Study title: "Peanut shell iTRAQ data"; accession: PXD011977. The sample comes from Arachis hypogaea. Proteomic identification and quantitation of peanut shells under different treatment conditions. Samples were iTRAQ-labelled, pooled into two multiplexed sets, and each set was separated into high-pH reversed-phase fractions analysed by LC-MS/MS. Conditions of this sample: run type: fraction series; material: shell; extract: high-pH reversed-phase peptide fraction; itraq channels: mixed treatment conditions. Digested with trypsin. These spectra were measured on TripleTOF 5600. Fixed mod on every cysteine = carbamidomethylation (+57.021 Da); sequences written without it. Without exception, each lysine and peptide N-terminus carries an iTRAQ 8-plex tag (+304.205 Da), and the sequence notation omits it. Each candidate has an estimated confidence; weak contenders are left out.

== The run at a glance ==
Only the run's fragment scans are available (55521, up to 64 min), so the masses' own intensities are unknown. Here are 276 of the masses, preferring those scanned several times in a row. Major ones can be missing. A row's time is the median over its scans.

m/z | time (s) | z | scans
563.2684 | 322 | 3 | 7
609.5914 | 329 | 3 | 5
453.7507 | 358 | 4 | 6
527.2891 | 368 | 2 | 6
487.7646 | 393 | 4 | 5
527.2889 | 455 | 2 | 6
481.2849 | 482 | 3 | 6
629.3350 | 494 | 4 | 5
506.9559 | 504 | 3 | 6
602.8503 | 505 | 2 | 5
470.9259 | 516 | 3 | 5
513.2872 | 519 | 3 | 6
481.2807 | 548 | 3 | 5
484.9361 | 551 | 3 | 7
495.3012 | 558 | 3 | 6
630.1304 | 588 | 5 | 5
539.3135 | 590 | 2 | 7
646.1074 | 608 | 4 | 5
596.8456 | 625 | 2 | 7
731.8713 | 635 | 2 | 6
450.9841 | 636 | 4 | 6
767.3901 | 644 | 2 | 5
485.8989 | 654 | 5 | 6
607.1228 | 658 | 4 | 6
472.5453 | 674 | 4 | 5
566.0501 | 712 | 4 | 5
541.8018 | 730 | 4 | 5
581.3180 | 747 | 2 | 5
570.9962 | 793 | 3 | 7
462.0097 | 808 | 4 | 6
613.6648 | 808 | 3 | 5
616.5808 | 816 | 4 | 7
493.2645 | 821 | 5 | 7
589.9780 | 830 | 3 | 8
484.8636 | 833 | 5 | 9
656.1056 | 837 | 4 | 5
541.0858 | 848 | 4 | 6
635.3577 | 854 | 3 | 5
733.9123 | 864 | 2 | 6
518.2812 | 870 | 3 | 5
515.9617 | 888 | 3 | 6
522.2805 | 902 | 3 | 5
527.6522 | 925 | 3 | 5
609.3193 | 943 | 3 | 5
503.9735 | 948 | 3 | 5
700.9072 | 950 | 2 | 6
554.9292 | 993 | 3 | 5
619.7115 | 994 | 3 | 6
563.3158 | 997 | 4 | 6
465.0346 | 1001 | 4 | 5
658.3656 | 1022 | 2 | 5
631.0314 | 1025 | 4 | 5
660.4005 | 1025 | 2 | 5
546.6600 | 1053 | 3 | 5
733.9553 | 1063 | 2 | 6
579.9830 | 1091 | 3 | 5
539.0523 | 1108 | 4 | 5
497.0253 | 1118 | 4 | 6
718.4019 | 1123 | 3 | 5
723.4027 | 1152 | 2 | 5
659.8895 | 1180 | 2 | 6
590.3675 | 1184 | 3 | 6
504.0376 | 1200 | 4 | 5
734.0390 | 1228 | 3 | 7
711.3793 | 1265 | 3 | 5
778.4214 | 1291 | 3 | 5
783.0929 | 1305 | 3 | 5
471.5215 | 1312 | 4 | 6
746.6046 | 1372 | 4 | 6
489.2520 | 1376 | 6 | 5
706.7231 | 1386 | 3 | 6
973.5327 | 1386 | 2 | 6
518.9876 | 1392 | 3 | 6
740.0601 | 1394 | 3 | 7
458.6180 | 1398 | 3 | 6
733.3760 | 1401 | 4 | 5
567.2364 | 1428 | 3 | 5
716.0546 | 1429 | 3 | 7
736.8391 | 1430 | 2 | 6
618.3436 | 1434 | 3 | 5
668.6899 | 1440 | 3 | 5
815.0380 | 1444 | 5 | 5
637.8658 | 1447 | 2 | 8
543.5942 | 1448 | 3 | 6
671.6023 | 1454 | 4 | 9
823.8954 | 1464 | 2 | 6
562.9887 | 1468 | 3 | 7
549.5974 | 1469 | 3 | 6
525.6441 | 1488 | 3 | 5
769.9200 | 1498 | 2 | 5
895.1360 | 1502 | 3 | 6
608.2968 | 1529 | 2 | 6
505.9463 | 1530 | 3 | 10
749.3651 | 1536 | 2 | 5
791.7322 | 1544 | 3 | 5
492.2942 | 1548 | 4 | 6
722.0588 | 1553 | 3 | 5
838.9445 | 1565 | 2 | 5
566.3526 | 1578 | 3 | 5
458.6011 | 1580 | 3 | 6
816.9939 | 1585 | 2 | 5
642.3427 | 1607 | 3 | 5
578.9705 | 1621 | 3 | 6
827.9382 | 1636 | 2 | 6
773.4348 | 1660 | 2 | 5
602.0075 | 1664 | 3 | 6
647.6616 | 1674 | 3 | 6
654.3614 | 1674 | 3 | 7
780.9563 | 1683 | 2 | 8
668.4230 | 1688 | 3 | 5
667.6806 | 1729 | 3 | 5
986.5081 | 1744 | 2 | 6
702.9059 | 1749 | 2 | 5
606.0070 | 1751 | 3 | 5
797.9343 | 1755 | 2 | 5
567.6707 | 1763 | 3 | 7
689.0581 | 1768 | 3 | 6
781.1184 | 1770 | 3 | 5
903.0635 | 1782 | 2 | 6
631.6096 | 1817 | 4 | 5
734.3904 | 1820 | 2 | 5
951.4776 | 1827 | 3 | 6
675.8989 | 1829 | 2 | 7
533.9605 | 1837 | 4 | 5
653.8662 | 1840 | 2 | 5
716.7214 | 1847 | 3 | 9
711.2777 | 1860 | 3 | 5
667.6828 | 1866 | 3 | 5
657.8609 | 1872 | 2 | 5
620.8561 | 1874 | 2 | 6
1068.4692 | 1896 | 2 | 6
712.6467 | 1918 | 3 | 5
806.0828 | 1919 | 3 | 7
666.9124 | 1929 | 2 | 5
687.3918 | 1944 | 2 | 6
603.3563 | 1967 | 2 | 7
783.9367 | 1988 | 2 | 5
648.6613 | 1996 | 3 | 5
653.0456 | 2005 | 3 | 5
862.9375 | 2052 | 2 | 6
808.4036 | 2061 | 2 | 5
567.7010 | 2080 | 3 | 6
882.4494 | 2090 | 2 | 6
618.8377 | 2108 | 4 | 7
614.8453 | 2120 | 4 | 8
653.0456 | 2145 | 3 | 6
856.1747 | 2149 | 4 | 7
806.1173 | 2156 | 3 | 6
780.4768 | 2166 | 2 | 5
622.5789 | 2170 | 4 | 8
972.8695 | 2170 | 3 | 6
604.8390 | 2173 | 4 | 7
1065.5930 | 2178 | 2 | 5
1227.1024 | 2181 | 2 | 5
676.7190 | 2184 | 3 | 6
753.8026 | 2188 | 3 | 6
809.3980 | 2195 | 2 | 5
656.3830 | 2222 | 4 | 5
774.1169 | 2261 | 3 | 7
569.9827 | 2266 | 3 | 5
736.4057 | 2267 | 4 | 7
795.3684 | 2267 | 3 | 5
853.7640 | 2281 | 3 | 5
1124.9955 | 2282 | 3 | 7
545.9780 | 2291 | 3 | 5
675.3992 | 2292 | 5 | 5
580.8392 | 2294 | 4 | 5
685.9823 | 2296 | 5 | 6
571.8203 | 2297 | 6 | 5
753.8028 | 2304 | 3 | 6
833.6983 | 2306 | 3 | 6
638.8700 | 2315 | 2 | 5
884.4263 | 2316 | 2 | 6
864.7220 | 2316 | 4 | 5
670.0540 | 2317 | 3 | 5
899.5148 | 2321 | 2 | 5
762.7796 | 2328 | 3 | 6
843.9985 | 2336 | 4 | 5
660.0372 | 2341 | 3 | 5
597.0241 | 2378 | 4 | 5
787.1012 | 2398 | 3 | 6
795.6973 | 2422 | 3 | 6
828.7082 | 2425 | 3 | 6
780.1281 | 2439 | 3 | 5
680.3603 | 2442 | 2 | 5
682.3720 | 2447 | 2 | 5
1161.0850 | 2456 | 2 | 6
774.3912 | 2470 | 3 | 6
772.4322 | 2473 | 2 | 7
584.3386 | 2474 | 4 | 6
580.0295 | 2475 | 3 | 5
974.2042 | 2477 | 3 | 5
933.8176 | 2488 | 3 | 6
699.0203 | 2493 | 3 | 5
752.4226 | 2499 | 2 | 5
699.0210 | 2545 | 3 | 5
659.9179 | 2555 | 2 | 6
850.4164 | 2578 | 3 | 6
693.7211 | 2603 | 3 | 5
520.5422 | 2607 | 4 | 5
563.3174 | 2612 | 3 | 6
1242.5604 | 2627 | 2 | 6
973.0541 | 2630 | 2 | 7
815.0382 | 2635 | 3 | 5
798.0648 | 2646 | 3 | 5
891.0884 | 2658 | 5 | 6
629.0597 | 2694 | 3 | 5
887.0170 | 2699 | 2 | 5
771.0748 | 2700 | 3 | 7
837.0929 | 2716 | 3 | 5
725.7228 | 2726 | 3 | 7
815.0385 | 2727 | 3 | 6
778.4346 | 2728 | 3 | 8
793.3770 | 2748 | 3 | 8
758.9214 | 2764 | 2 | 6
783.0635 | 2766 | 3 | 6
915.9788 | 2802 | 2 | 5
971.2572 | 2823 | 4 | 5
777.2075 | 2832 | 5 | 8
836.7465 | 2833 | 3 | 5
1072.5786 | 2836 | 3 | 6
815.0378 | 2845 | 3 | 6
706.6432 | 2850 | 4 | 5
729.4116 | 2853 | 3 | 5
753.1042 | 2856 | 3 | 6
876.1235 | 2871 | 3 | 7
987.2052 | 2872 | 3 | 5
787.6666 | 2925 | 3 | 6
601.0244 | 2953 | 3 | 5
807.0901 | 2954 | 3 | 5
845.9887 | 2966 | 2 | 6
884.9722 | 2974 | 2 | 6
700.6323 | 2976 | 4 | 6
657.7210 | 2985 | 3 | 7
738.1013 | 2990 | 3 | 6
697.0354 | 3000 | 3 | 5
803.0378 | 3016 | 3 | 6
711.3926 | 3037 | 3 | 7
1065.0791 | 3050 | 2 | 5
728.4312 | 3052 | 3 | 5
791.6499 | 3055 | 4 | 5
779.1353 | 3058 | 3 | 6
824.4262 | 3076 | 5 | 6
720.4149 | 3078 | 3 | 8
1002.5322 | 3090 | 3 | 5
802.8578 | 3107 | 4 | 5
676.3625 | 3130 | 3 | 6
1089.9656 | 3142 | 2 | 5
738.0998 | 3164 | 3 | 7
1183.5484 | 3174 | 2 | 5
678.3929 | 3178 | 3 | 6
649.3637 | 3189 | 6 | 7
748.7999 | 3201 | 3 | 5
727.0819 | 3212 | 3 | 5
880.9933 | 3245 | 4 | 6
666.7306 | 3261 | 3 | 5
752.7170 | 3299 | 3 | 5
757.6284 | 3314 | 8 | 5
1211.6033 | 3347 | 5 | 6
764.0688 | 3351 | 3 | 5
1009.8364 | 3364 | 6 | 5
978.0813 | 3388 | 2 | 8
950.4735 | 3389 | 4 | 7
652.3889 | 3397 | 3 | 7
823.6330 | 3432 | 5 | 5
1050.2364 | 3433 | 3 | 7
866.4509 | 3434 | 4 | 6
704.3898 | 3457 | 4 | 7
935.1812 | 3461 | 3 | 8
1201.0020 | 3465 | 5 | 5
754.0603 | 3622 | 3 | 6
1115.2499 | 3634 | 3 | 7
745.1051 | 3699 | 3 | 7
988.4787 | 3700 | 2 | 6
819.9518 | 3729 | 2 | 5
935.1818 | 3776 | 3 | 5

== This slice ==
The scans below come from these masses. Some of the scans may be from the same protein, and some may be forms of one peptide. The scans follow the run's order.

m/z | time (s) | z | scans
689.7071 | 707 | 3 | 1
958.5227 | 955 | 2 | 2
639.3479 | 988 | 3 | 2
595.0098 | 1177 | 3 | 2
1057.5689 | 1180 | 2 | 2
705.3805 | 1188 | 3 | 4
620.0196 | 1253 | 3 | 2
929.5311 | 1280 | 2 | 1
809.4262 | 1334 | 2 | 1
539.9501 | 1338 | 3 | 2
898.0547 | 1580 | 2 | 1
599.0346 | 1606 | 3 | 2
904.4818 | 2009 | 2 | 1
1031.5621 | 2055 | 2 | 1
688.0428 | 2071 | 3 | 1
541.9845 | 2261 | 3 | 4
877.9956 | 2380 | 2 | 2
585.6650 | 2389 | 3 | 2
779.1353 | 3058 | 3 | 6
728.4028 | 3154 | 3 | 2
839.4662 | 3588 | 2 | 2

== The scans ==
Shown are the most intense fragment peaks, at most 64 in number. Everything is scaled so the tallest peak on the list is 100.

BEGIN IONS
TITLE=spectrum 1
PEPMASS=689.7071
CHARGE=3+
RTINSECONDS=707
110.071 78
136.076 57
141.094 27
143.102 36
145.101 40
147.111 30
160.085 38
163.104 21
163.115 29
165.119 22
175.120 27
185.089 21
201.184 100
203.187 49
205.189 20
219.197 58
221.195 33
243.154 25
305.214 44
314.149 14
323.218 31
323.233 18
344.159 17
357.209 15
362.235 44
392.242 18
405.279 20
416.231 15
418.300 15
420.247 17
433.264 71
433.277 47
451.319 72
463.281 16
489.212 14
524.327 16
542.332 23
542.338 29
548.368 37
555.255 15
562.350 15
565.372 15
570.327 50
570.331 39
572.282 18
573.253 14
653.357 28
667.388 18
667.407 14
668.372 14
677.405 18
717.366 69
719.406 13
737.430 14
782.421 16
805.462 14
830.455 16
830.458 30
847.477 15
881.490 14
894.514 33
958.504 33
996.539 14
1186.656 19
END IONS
Sequence: GAHM(+15.99)LQIDVDSEK, 0.99
From: Methanethiol oxidase (Ahy_B04g069106, A0A444ZBQ0)
Annotated peaks: [(451.319, "y1"), (667.388, "y3"), (782.421, "y4"), (881.490, "y5"), (362.235, "b1"), (570.331, "b3"), (717.366, "b4"), (830.455, "b5"), (958.504, "b6"), (562.350, "y2-H2O"), (894.514, "b6-CH4SO"), (405.279, "a2"), (542.338, "a3"), (668.372, "precursor-CH4SO 3+"), (110.071, "imm. H"), (305.214, "intact tag")]

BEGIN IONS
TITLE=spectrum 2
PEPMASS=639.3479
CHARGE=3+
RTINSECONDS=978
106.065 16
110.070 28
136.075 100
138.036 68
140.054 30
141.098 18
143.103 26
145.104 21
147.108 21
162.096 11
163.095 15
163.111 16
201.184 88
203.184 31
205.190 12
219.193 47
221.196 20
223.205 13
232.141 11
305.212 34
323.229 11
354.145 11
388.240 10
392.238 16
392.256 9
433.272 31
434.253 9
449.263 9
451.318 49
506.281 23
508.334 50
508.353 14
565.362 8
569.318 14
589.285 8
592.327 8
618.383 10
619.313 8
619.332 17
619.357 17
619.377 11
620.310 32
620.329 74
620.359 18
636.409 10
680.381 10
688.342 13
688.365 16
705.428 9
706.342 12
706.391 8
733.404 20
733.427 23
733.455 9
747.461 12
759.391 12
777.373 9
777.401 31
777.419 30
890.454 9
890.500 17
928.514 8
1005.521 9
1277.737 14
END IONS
Sequence: QADSALNEFQGK, 0.99
From: RRM domain-containing protein (Ahy_A08g038465, A0A445BTI0)
Annotated peaks: [(451.318, "y1"), (508.334, "y2"), (636.409, "y3"), (392.238, "y4 2+"), (433.272, "b1"), (619.332, "b3"), (777.401, "b5"), (890.500, "b6"), (618.383, "y3-H2O"), (619.377, "y3-NH3"), (688.365, "b4-H2O"), (759.391, "b5-H2O"), (305.212, "intact tag")]

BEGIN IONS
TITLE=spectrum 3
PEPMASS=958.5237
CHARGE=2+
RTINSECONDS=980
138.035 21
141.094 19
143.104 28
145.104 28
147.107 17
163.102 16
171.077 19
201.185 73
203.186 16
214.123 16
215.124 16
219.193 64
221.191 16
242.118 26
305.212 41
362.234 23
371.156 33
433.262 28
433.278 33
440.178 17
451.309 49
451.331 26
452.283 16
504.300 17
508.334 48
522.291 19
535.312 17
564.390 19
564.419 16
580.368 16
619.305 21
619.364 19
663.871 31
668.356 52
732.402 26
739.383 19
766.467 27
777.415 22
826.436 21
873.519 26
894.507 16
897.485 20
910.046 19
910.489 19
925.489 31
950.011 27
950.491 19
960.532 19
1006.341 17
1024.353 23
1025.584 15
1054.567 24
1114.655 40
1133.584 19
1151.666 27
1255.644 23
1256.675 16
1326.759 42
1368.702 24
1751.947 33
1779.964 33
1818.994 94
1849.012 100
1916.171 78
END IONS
Same neutral mass as scan 2, in a different charge state and at about the same time. The peaks in common include scan 2's b1, b5 and y2.
Sequence: QADSALNEFQGK, 0.90
From: RRM domain-containing protein (Ahy_A08g038465, A0A445BTI0)
Annotated peaks: [(451.331, "y1"), (508.334, "y2"), (433.278, "b1"), (504.300, "b2"), (777.415, "b5"), (1133.584, "b8"), (619.364, "y3-NH3"), (894.507, "y5-H2O"), (950.011, "precursor-NH3 2+")]

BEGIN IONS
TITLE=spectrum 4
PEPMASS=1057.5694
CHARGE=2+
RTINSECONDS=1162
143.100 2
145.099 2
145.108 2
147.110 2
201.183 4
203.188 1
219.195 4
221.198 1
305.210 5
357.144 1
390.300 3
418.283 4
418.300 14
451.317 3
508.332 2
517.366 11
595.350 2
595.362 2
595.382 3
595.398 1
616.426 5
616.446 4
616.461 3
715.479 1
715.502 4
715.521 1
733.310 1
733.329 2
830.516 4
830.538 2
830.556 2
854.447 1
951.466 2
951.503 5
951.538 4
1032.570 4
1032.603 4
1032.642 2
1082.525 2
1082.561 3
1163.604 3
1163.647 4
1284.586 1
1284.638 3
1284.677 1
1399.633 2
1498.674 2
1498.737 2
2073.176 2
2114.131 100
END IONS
Sequence: IVVVDSDMPSGDSGK, 0.99
From: Phospholipase D (plda2, Q2HWT8)
Annotated peaks: [(451.317, "y1"), (508.332, "y2"), (595.362, "y3"), (854.447, "y6"), (951.503, "y7"), (1082.561, "y8"), (1284.586, "y10"), (1399.633, "y11"), (1498.674, "y12"), (418.300, "b1"), (517.366, "b2"), (616.426, "b3"), (715.502, "b4"), (830.538, "b5"), (1032.603, "b7"), (1163.647, "b8"), (390.300, "a1"), (2114.131, "precursor"), (305.210, "intact tag")]

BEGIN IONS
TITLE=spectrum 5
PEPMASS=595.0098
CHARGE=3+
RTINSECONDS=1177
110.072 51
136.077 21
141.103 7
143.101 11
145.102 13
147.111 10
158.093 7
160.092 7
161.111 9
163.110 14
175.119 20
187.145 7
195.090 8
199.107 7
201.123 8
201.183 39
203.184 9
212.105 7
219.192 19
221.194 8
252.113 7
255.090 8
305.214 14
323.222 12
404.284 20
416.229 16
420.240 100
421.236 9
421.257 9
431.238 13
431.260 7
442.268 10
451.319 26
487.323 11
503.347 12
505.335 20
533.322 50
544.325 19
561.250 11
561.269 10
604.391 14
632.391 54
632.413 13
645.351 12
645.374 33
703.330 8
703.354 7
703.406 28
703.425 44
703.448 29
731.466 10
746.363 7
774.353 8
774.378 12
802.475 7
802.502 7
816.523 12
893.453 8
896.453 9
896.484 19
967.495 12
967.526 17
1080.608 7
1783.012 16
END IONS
Sequence: DLVALAGGHTIGQAR, 0.99
From: Peroxidase (Ahy_A10g048712, A0A445B5N9)
Annotated peaks: [(175.119, "y1"), (431.238, "y4"), (544.325, "y5"), (645.374, "y6"), (896.484, "y9"), (967.495, "y10"), (1080.608, "y11"), (420.240, "b1"), (533.322, "b2"), (632.391, "b3"), (703.425, "b4"), (816.523, "b5"), (158.093, "y1-NH3"), (505.335, "a2"), (604.391, "a3"), (1783.012, "precursor"), (195.090, "int GH"), (110.072, "imm. H"), (305.214, "intact tag")]

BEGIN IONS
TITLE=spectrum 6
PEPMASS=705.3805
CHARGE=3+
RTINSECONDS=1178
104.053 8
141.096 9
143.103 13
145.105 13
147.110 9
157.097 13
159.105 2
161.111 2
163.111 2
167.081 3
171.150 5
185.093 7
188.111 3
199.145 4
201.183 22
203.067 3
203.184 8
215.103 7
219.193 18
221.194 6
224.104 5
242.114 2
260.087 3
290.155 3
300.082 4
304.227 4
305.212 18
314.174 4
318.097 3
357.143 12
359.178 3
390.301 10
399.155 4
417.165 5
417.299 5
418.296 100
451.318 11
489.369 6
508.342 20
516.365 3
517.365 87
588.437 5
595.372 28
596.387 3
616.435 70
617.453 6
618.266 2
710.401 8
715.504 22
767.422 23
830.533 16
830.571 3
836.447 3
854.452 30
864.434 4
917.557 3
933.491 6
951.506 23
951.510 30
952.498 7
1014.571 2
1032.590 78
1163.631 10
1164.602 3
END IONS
The same neutral mass as scan 4, at another charge and at about the same time. Shared peaks include scan 4's b5, b7, b8, y1, y2, y3, y6 and y7.
Sequence: IVVVDSDMPSGDSGK, 0.99
From: Phospholipase D (plda2, Q2HWT8)
Annotated peaks: [(451.318, "y1"), (508.342, "y2"), (595.372, "y3"), (710.401, "y4"), (767.422, "y5"), (854.452, "y6"), (951.506, "y7"), (418.296, "b1"), (517.365, "b2"), (616.435, "b3"), (715.504, "b4"), (830.533, "b5"), (917.557, "b6"), (1032.590, "b7"), (1163.631, "b8"), (836.447, "y6-H2O"), (933.491, "y7-H2O"), (1014.571, "b7-H2O"), (390.301, "a1"), (489.369, "a2"), (588.437, "a3"), (157.097, "int PS-CO"), (167.081, "int PS-H2O"), (171.150, "int VV-CO"), (185.093, "int PS"), (199.145, "int VV"), (203.067, "int DS"), (215.103, "int VD"), (224.104, "int PSG-H2O"), (242.114, "int PSG"), (260.087, "int SGD"), (314.174, "int VVD"), (357.143, "int PSGD"), (417.165, "int VDSD"), (104.053, "imm. M"), (305.212, "intact tag")]

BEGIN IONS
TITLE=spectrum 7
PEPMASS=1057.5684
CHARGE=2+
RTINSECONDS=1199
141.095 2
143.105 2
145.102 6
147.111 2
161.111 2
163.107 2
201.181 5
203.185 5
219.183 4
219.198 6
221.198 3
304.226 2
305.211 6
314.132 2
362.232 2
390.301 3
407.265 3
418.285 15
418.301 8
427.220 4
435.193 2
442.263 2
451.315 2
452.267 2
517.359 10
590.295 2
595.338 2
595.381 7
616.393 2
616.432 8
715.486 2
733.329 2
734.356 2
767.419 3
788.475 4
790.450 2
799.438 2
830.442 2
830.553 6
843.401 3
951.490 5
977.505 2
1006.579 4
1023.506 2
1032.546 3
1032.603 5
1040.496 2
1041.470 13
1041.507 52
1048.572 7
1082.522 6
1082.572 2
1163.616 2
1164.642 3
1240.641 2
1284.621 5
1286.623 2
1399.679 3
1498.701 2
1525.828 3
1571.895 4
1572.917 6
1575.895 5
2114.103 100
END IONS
Same precursor as scan 4. The peaks in common include that scan's b1, b2, b3, b7, y1, y7 and y12.
Sequence: IVVVDSDMPSGDSGK, 0.99
From: Phospholipase D (plda2, Q2HWT8)
Annotated peaks: [(451.315, "y1"), (595.381, "y3"), (767.419, "y5"), (951.490, "y7"), (1284.621, "y10"), (1498.701, "y12"), (418.301, "b1"), (517.359, "b2"), (616.432, "b3"), (1032.603, "b7"), (1163.616, "b8"), (590.295, "y9-H2O 2+"), (390.301, "a1"), (1048.572, "precursor-H2O 2+"), (305.211, "intact tag")]

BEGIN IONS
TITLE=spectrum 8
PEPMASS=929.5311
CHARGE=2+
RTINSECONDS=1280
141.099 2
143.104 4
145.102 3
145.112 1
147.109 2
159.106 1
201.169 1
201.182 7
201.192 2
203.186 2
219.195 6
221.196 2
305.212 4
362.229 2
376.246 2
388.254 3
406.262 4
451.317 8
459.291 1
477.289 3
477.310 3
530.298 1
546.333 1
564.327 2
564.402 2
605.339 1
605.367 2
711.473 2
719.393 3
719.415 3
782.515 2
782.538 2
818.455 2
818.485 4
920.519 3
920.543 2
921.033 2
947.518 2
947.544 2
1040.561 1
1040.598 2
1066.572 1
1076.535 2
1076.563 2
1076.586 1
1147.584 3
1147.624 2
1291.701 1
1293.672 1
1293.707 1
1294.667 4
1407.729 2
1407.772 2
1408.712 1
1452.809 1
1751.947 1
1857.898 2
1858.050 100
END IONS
Sequence: TAQNVEEAFIK, 0.99
From: Ras-related protein RABB1c (Ahy_A04g021041, A0A445DJI2)
Annotated peaks: [(451.317, "y1"), (564.402, "y2"), (711.473, "y3"), (782.515, "y4"), (1040.598, "y6"), (1452.809, "y10"), (406.262, "b1"), (477.289, "b2"), (605.367, "b3"), (719.393, "b4"), (818.455, "b5"), (947.518, "b6"), (1076.563, "b7"), (1147.584, "b8"), (1294.667, "b9"), (1407.729, "b10"), (459.291, "b2-H2O"), (920.519, "precursor-H2O 2+"), (921.033, "precursor-NH3 2+"), (1858.050, "precursor"), (305.212, "intact tag")]

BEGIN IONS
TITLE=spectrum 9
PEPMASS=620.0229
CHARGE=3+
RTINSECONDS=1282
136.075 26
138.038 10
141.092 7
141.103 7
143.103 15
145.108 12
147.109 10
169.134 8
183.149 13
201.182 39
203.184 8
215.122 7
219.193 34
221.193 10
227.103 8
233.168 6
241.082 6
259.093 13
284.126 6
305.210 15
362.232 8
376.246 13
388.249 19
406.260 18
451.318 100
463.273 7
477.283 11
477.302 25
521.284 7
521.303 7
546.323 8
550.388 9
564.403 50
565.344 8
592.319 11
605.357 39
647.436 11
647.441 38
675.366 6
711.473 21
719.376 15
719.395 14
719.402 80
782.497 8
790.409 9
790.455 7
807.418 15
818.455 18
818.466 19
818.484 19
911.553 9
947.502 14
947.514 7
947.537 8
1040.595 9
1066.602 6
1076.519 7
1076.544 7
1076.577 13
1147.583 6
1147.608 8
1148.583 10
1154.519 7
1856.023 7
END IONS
Same neutral mass as scan 8, in a different charge state and at about the same time. Recurring here: that scan's b6, b7, b8, y1, y2, y3, y4 and y6.
Sequence: TAQNVEEAFIK, 0.99
From: Ras-related protein RABB1c (Ahy_A04g021041, A0A445DJI2)
Annotated peaks: [(451.318, "y1"), (564.403, "y2"), (711.473, "y3"), (782.497, "y4"), (911.553, "y5"), (1040.595, "y6"), (406.260, "b1"), (477.302, "b2"), (605.357, "b3"), (719.402, "b4"), (818.466, "b5"), (947.514, "b6"), (1076.544, "b7"), (1147.583, "b8"), (241.082, "int EE-H2O"), (259.093, "int EE")]

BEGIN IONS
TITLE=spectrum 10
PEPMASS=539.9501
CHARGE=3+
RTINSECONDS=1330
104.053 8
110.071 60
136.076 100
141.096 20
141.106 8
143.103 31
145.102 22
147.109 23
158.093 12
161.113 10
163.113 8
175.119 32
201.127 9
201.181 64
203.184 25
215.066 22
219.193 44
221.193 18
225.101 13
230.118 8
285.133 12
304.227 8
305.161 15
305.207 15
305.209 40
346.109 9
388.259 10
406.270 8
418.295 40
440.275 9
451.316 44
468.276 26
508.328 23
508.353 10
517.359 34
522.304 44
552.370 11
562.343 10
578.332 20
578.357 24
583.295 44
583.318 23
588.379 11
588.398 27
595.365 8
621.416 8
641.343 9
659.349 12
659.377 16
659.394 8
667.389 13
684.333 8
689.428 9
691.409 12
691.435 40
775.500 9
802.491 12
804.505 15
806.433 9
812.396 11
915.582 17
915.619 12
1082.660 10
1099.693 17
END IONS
Sequence: YDTQFHSLFR, 0.99
From: Phospholipase D (plda2, Q2HWT8)
Annotated peaks: [(175.119, "y1"), (522.304, "y4"), (659.349, "y5"), (806.433, "y6"), (468.276, "b1"), (583.295, "b2"), (812.396, "b4"), (158.093, "y1-NH3"), (305.161, "y2-NH3"), (641.343, "y5-H2O"), (440.275, "a1"), (110.071, "imm. H"), (136.076, "imm. Y")]

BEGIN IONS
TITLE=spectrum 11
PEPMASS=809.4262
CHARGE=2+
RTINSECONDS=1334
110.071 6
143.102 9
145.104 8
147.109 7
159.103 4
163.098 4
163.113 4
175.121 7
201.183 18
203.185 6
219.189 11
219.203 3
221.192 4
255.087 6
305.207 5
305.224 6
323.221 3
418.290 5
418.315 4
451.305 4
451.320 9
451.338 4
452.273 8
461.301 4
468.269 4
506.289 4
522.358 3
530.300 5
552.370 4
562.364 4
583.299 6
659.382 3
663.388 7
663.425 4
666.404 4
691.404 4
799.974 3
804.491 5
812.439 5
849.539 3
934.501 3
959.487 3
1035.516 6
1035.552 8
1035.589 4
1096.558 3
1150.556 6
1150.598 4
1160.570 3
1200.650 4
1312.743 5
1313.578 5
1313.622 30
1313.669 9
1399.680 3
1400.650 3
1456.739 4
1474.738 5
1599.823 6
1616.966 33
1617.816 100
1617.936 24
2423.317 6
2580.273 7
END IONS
Same neutral mass as scan 10, at another charge and at about the same time. Recurring here: scan 10's b1, b2 and y1.
Sequence: YDTQFHSLFR, 0.90
From: Phospholipase D (plda2, Q2HWT8)
Annotated peaks: [(175.121, "y1"), (659.382, "y5"), (934.501, "y7"), (1035.552, "y8"), (1150.556, "y9"), (468.269, "b1"), (583.299, "b2"), (959.487, "b5"), (1096.558, "b6"), (110.071, "imm. H")]

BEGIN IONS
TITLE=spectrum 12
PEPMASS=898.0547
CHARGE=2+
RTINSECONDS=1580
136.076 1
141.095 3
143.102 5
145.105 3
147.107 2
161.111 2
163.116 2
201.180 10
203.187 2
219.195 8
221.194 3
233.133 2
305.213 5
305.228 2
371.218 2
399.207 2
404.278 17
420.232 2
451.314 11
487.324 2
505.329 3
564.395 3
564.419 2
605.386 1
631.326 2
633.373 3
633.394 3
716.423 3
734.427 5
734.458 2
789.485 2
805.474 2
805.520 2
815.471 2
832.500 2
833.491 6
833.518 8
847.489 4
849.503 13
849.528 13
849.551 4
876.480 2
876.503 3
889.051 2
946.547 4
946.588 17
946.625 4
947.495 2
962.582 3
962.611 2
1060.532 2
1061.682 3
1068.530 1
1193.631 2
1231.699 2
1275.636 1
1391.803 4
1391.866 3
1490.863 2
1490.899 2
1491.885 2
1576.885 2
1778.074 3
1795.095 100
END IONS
Sequence: VTQTVIPGMLK, 0.99
From: Very-long-chain 3-oxoacyl-CoA reductase (Ahy_B10g101737, A0A444X096)
Annotated peaks: [(451.314, "y1"), (564.395, "y2"), (849.528, "y5"), (962.611, "y6"), (1061.682, "y7"), (1391.803, "y10"), (404.278, "b1"), (505.329, "b2"), (633.394, "b3"), (734.427, "b4"), (833.491, "b5"), (946.588, "b6"), (1231.699, "b9"), (832.500, "y5-NH3"), (487.324, "b2-H2O"), (716.423, "b4-H2O"), (605.386, "a3"), (889.051, "precursor-H2O 2+"), (1795.095, "precursor"), (399.207, "int IPGM"), (305.213, "intact tag")]

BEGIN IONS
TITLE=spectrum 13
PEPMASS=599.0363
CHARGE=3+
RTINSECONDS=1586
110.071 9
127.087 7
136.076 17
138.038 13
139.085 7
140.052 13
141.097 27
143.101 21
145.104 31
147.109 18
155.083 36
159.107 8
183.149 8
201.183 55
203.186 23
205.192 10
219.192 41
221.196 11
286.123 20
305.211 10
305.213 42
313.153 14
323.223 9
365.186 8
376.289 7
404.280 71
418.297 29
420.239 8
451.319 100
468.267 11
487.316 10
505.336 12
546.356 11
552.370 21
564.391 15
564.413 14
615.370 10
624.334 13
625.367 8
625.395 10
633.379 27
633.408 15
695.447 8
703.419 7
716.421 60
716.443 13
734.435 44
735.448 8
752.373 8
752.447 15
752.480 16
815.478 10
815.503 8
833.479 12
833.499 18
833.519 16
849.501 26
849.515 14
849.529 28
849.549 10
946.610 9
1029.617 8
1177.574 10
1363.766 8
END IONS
Same neutral mass as scan 12, in a different charge state and at about the same time. The peaks in common include scan 12's b1, b2, b3, b4, b5, y1 and y5.
Sequence: VTQTVIPGMLK, 0.99
From: Very-long-chain 3-oxoacyl-CoA reductase (Ahy_B10g101737, A0A444X096)
Annotated peaks: [(451.319, "y1"), (564.413, "y2"), (695.447, "y3"), (849.515, "y5"), (404.280, "b1"), (505.336, "b2"), (633.379, "b3"), (734.435, "b4"), (833.499, "b5"), (735.448, "y4-NH3"), (487.316, "b2-H2O"), (615.370, "b3-H2O"), (716.421, "b4-H2O"), (815.503, "b5-H2O"), (376.289, "a1"), (286.123, "int PGM"), (305.213, "intact tag")]

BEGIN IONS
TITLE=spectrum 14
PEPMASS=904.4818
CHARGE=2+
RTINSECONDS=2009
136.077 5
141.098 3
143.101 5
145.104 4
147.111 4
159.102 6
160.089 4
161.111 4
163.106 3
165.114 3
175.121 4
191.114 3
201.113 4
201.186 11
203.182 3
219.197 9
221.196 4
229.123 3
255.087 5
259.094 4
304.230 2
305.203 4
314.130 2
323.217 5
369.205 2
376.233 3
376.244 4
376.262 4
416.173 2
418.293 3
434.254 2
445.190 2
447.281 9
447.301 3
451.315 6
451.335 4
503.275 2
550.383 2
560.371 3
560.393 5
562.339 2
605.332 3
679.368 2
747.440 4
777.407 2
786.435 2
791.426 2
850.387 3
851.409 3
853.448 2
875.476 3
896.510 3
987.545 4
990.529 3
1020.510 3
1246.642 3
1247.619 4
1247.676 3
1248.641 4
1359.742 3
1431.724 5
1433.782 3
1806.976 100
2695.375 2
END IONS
Sequence: unidentified

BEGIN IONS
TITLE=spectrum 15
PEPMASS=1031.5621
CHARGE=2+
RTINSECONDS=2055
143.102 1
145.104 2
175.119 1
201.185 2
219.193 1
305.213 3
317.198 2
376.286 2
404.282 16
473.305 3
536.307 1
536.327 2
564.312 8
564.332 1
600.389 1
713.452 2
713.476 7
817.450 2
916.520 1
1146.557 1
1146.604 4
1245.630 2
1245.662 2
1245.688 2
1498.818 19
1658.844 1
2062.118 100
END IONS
Sequence: VCPGVVSCADILAVAAR, 0.99
From: Peroxidase (Ahy_A10g048712, A0A445B5N9)
Annotated peaks: [(175.119, "y1"), (317.198, "y3"), (600.389, "y6"), (713.476, "y7"), (1146.604, "y11"), (1245.662, "y12"), (1498.818, "y15"), (1658.844, "y16"), (404.282, "b1"), (564.312, "b2"), (817.450, "b5"), (916.520, "b6"), (376.286, "a1"), (536.327, "a2"), (2062.118, "precursor"), (305.213, "intact tag")]

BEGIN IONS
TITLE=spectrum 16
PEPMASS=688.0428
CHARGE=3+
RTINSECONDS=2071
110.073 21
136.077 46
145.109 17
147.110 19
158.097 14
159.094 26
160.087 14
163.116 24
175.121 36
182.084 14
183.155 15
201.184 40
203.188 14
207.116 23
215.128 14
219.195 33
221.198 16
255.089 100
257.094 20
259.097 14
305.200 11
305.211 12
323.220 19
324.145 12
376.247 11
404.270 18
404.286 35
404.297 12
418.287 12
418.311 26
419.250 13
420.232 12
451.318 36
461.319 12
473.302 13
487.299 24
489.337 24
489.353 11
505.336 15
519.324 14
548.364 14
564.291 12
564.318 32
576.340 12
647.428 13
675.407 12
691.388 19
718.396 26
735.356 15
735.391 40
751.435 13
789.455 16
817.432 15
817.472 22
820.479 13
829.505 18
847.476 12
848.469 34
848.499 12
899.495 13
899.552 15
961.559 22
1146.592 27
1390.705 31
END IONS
Same neutral mass as scan 15, at another charge and at about the same time. The peaks in common include that scan's b1, b2, y1 and y11.
Sequence: VCPGVVSCADILAVAAR, 0.90
From: Peroxidase (Ahy_A10g048712, A0A445B5N9)
Annotated peaks: [(175.121, "y1"), (487.299, "y5"), (899.552, "y9"), (1146.592, "y11"), (404.286, "b1"), (564.318, "b2"), (718.396, "b4"), (817.472, "b5"), (158.097, "y1-NH3")]

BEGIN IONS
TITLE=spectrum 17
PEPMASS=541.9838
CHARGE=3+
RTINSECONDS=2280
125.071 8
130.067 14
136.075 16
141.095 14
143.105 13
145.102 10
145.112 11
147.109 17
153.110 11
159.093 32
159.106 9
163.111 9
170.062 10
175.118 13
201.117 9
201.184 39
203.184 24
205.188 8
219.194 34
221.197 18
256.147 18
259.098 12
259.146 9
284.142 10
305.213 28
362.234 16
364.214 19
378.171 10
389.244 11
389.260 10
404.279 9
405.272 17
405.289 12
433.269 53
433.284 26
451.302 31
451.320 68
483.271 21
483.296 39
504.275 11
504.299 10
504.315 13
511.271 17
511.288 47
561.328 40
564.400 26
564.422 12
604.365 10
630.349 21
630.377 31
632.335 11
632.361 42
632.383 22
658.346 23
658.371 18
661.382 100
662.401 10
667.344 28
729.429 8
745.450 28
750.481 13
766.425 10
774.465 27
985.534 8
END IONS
Sequence: GAAGALLVYDITR, 0.99
From: Ras-related protein RABB1c (Ahy_A04g021041, A0A445DJI2)
Annotated peaks: [(175.118, "y1"), (389.244, "y3"), (504.275, "y4"), (667.344, "y5"), (362.234, "b1"), (433.269, "b2"), (561.328, "b4"), (632.361, "b5"), (745.450, "b6"), (405.272, "a2"), (136.075, "imm. Y"), (305.213, "intact tag")]

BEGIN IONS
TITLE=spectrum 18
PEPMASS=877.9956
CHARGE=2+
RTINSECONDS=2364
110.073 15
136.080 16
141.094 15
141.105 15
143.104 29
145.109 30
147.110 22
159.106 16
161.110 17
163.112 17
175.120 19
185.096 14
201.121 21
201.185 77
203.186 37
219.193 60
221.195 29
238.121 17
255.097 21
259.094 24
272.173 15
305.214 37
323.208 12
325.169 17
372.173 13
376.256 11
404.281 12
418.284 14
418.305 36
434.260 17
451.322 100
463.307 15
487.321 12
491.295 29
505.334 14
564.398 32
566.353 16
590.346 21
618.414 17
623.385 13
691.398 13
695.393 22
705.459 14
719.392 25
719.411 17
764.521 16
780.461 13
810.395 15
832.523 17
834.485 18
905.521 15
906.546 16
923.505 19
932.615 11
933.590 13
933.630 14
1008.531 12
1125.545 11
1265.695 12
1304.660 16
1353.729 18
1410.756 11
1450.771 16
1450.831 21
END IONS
Sequence: WVEILDEDK, 0.99
From: Phospholipase D (plda2, Q2HWT8)
Annotated peaks: [(451.322, "y1"), (566.353, "y2"), (695.393, "y3"), (923.505, "y5"), (491.295, "b1"), (719.411, "b3"), (463.307, "a1"), (305.214, "intact tag")]

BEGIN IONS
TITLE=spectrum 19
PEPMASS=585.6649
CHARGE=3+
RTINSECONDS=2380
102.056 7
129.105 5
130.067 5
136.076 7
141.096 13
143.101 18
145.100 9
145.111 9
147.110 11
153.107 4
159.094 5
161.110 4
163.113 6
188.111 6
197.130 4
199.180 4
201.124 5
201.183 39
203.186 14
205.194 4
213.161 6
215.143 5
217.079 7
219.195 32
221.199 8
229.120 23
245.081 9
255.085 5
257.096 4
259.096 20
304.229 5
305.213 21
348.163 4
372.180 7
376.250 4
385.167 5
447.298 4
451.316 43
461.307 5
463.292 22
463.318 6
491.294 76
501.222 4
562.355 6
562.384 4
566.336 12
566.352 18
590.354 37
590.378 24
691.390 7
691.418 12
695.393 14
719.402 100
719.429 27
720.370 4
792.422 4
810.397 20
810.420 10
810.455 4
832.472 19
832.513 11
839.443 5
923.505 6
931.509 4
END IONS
The same neutral mass as scan 18, in a different charge state and at about the same time. Shared peaks include scan 18's b1, b3, y1, y2, y3 and y5.
Sequence: WVEILDEDK, 0.99
From: Phospholipase D (plda2, Q2HWT8)
Annotated peaks: [(451.316, "y1"), (566.352, "y2"), (695.393, "y3"), (810.420, "y4"), (923.505, "y5"), (491.294, "b1"), (590.354, "b2"), (719.402, "b3"), (832.472, "b4"), (463.292, "a1"), (562.355, "a2"), (691.418, "a3"), (201.124, "int VE-CO"), (229.120, "int VE"), (102.056, "imm. E"), (159.094, "imm. W"), (305.213, "intact tag")]

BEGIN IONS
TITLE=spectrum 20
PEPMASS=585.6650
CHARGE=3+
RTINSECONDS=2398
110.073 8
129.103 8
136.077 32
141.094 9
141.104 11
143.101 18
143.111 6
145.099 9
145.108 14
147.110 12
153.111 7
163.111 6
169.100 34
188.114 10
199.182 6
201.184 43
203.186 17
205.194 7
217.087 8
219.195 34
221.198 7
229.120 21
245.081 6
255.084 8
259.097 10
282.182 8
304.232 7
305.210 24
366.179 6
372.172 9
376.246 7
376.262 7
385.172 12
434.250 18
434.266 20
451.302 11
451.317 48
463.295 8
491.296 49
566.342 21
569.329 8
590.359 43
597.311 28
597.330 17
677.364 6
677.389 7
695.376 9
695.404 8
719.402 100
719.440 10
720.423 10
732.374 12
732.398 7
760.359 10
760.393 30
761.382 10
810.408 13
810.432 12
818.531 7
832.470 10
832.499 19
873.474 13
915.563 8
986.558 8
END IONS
Same precursor as scan 19 and at about the same time. Recurring here: that scan's b1, b2, b3, y1, y2 and y4.
Sequence: WVEILDEDK, 0.99
From: Phospholipase D (plda2, Q2HWT8)
Annotated peaks: [(451.317, "y1"), (566.342, "y2"), (695.376, "y3"), (810.408, "y4"), (491.296, "b1"), (590.359, "b2"), (719.402, "b3"), (832.499, "b4"), (677.389, "y3-H2O"), (463.295, "a1"), (305.210, "intact tag")]

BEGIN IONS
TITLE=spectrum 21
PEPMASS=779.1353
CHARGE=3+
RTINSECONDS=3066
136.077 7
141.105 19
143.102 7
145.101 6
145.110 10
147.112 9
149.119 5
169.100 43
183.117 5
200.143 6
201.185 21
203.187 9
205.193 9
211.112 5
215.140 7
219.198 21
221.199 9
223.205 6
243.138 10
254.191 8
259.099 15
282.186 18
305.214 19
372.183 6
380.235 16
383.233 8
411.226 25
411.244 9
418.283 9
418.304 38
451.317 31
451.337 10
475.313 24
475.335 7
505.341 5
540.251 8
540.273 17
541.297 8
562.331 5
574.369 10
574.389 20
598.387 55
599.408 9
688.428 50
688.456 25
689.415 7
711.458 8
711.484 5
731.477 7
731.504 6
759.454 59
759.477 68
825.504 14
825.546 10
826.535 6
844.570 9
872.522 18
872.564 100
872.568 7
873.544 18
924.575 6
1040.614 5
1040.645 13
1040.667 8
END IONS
Sequence: IGVNAIPAIEEVNIFK, 0.99
From: Nascent polypeptide-associated complex subunit beta (Ahy_A03g016874, A0A445E4V3)
Annotated peaks: [(451.317, "y1"), (598.387, "y2"), (711.458, "y3"), (825.504, "y4"), (924.575, "y5"), (418.304, "b1"), (475.313, "b2"), (574.389, "b3"), (688.428, "b4"), (759.477, "b5"), (872.564, "b6"), (1040.645, "b8"), (411.226, "int PAIE"), (305.214, "intact tag")]

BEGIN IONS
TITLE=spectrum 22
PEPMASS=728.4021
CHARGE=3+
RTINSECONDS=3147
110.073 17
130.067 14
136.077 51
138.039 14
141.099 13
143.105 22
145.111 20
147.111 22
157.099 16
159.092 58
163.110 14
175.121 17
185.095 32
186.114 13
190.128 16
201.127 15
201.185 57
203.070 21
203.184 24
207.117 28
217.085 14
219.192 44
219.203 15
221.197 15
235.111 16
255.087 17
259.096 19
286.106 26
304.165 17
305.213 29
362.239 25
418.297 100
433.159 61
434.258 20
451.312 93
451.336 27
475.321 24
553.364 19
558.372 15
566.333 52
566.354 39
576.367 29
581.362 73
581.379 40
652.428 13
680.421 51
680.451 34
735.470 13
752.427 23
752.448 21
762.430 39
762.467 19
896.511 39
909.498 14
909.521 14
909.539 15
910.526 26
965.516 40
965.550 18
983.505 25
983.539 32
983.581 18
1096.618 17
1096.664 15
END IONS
Sequence: LYVTN(+0.98)SLFSTWDK, 0.98
From: Methanethiol oxidase (Ahy_B04g069106, A0A444ZBQ0)
Annotated peaks: [(451.312, "y1"), (566.354, "y2"), (752.427, "y3"), (418.297, "b1"), (581.362, "b2"), (680.421, "b3"), (896.511, "b5"), (983.539, "b6"), (1096.618, "b7"), (965.516, "b6-H2O"), (553.364, "a2"), (652.428, "a3"), (136.077, "imm. Y"), (159.092, "imm. W"), (305.213, "intact tag")]

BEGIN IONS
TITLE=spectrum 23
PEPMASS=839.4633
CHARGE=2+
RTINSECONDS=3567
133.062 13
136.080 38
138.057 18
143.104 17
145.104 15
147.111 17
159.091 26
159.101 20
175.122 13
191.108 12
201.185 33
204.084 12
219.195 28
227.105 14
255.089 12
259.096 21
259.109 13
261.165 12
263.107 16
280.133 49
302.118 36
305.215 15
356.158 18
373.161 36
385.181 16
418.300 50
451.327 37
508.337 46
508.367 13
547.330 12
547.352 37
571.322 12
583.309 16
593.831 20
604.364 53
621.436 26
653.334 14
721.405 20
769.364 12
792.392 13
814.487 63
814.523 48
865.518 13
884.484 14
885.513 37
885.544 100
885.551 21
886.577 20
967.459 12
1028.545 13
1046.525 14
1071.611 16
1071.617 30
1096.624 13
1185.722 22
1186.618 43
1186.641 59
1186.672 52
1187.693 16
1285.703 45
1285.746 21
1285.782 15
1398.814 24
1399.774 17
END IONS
Sequence: LEGPIAWDVLFN, 0.99
From: Phospholipase D (plda2, Q2HWT8)
Annotated peaks: [(133.062, "y1"), (280.133, "y2"), (418.300, "b1"), (547.330, "b2"), (604.364, "b3"), (814.487, "b5"), (885.544, "b6"), (1071.611, "b7"), (1186.641, "b8"), (1285.703, "b9"), (1398.814, "b10"), (263.107, "y2-NH3"), (159.091, "imm. W"), (305.215, "intact tag")]

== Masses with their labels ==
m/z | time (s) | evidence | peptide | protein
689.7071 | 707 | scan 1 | GAHM(+15.99)LQIDVDSEK | Methanethiol oxidase (A0A444ZBQ0)
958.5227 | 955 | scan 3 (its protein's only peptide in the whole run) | QADSALNEFQGK | RRM domain-containing protein (A0A445BTI0) (rests on one peptide)
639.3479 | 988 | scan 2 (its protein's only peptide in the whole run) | QADSALNEFQGK | RRM domain-containing protein (A0A445BTI0) (rests on one peptide)
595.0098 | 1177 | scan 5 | DLVALAGGHTIGQAR | Peroxidase (A0A445B5N9)
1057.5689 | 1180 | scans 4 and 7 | IVVVDSDMPSGDSGK | plda2
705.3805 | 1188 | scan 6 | IVVVDSDMPSGDSGK | plda2
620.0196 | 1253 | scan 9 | TAQNVEEAFIK | Ras-related protein RABB1c (A0A445DJI2)
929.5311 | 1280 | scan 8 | TAQNVEEAFIK | Ras-related protein RABB1c (A0A445DJI2)
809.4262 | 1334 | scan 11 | YDTQFHSLFR | plda2
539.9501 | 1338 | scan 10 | YDTQFHSLFR | plda2
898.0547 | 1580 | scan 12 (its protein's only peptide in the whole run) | VTQTVIPGMLK | Very-long-chain 3-oxoacyl-CoA reductase (A0A444X096) (rests on one peptide)
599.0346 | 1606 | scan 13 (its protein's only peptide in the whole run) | VTQTVIPGMLK | Very-long-chain 3-oxoacyl-CoA reductase (A0A444X096) (rests on one peptide)
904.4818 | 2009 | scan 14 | unknown | -
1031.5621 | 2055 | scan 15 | VCPGVVSCADILAVAAR | Peroxidase (A0A445B5N9)
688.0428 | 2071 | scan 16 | VCPGVVSCADILAVAAR | Peroxidase (A0A445B5N9)
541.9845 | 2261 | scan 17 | GAAGALLVYDITR | Ras-related protein RABB1c (A0A445DJI2)
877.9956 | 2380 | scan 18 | WVEILDEDK | plda2
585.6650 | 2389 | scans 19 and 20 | WVEILDEDK | plda2
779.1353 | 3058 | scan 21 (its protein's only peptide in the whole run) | IGVNAIPAIEEVNIFK | Nascent polypeptide-associated complex subunit beta (A0A445E4V3) (rests on one peptide)
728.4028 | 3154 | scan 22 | LYVTN(+0.98)SLFSTWDK | Methanethiol oxidase (A0A444ZBQ0)
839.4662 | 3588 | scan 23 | LEGPIAWDVLFN | plda2

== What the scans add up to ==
- Scans 1 and 22: 2 peptides of Methanethiol oxidase (Ahy_B04g069106, A0A444ZBQ0). These scans cover residues 425-437 and 447-459 of its 498 residues.
- Scans 4, 6, 7, 10, 11, 18, 19, 20 and 23: 4 peptides of Phospholipase D (plda2, Q2HWT8). These scans cover residues 123-131, 333-347, 364-373 and 409-420 of its 807 residues.
- Scans 5, 15 and 16: 2 peptides of Peroxidase (Ahy_A10g048712, A0A445B5N9). These scans cover residues 111-127 and 182-196 of its 317 residues.
- Scans 8, 9 and 17: 2 peptides of Ras-related protein RABB1c (Ahy_A04g021041, A0A445DJI2). These scans cover residues 78-90 and 152-162 of its 211 residues.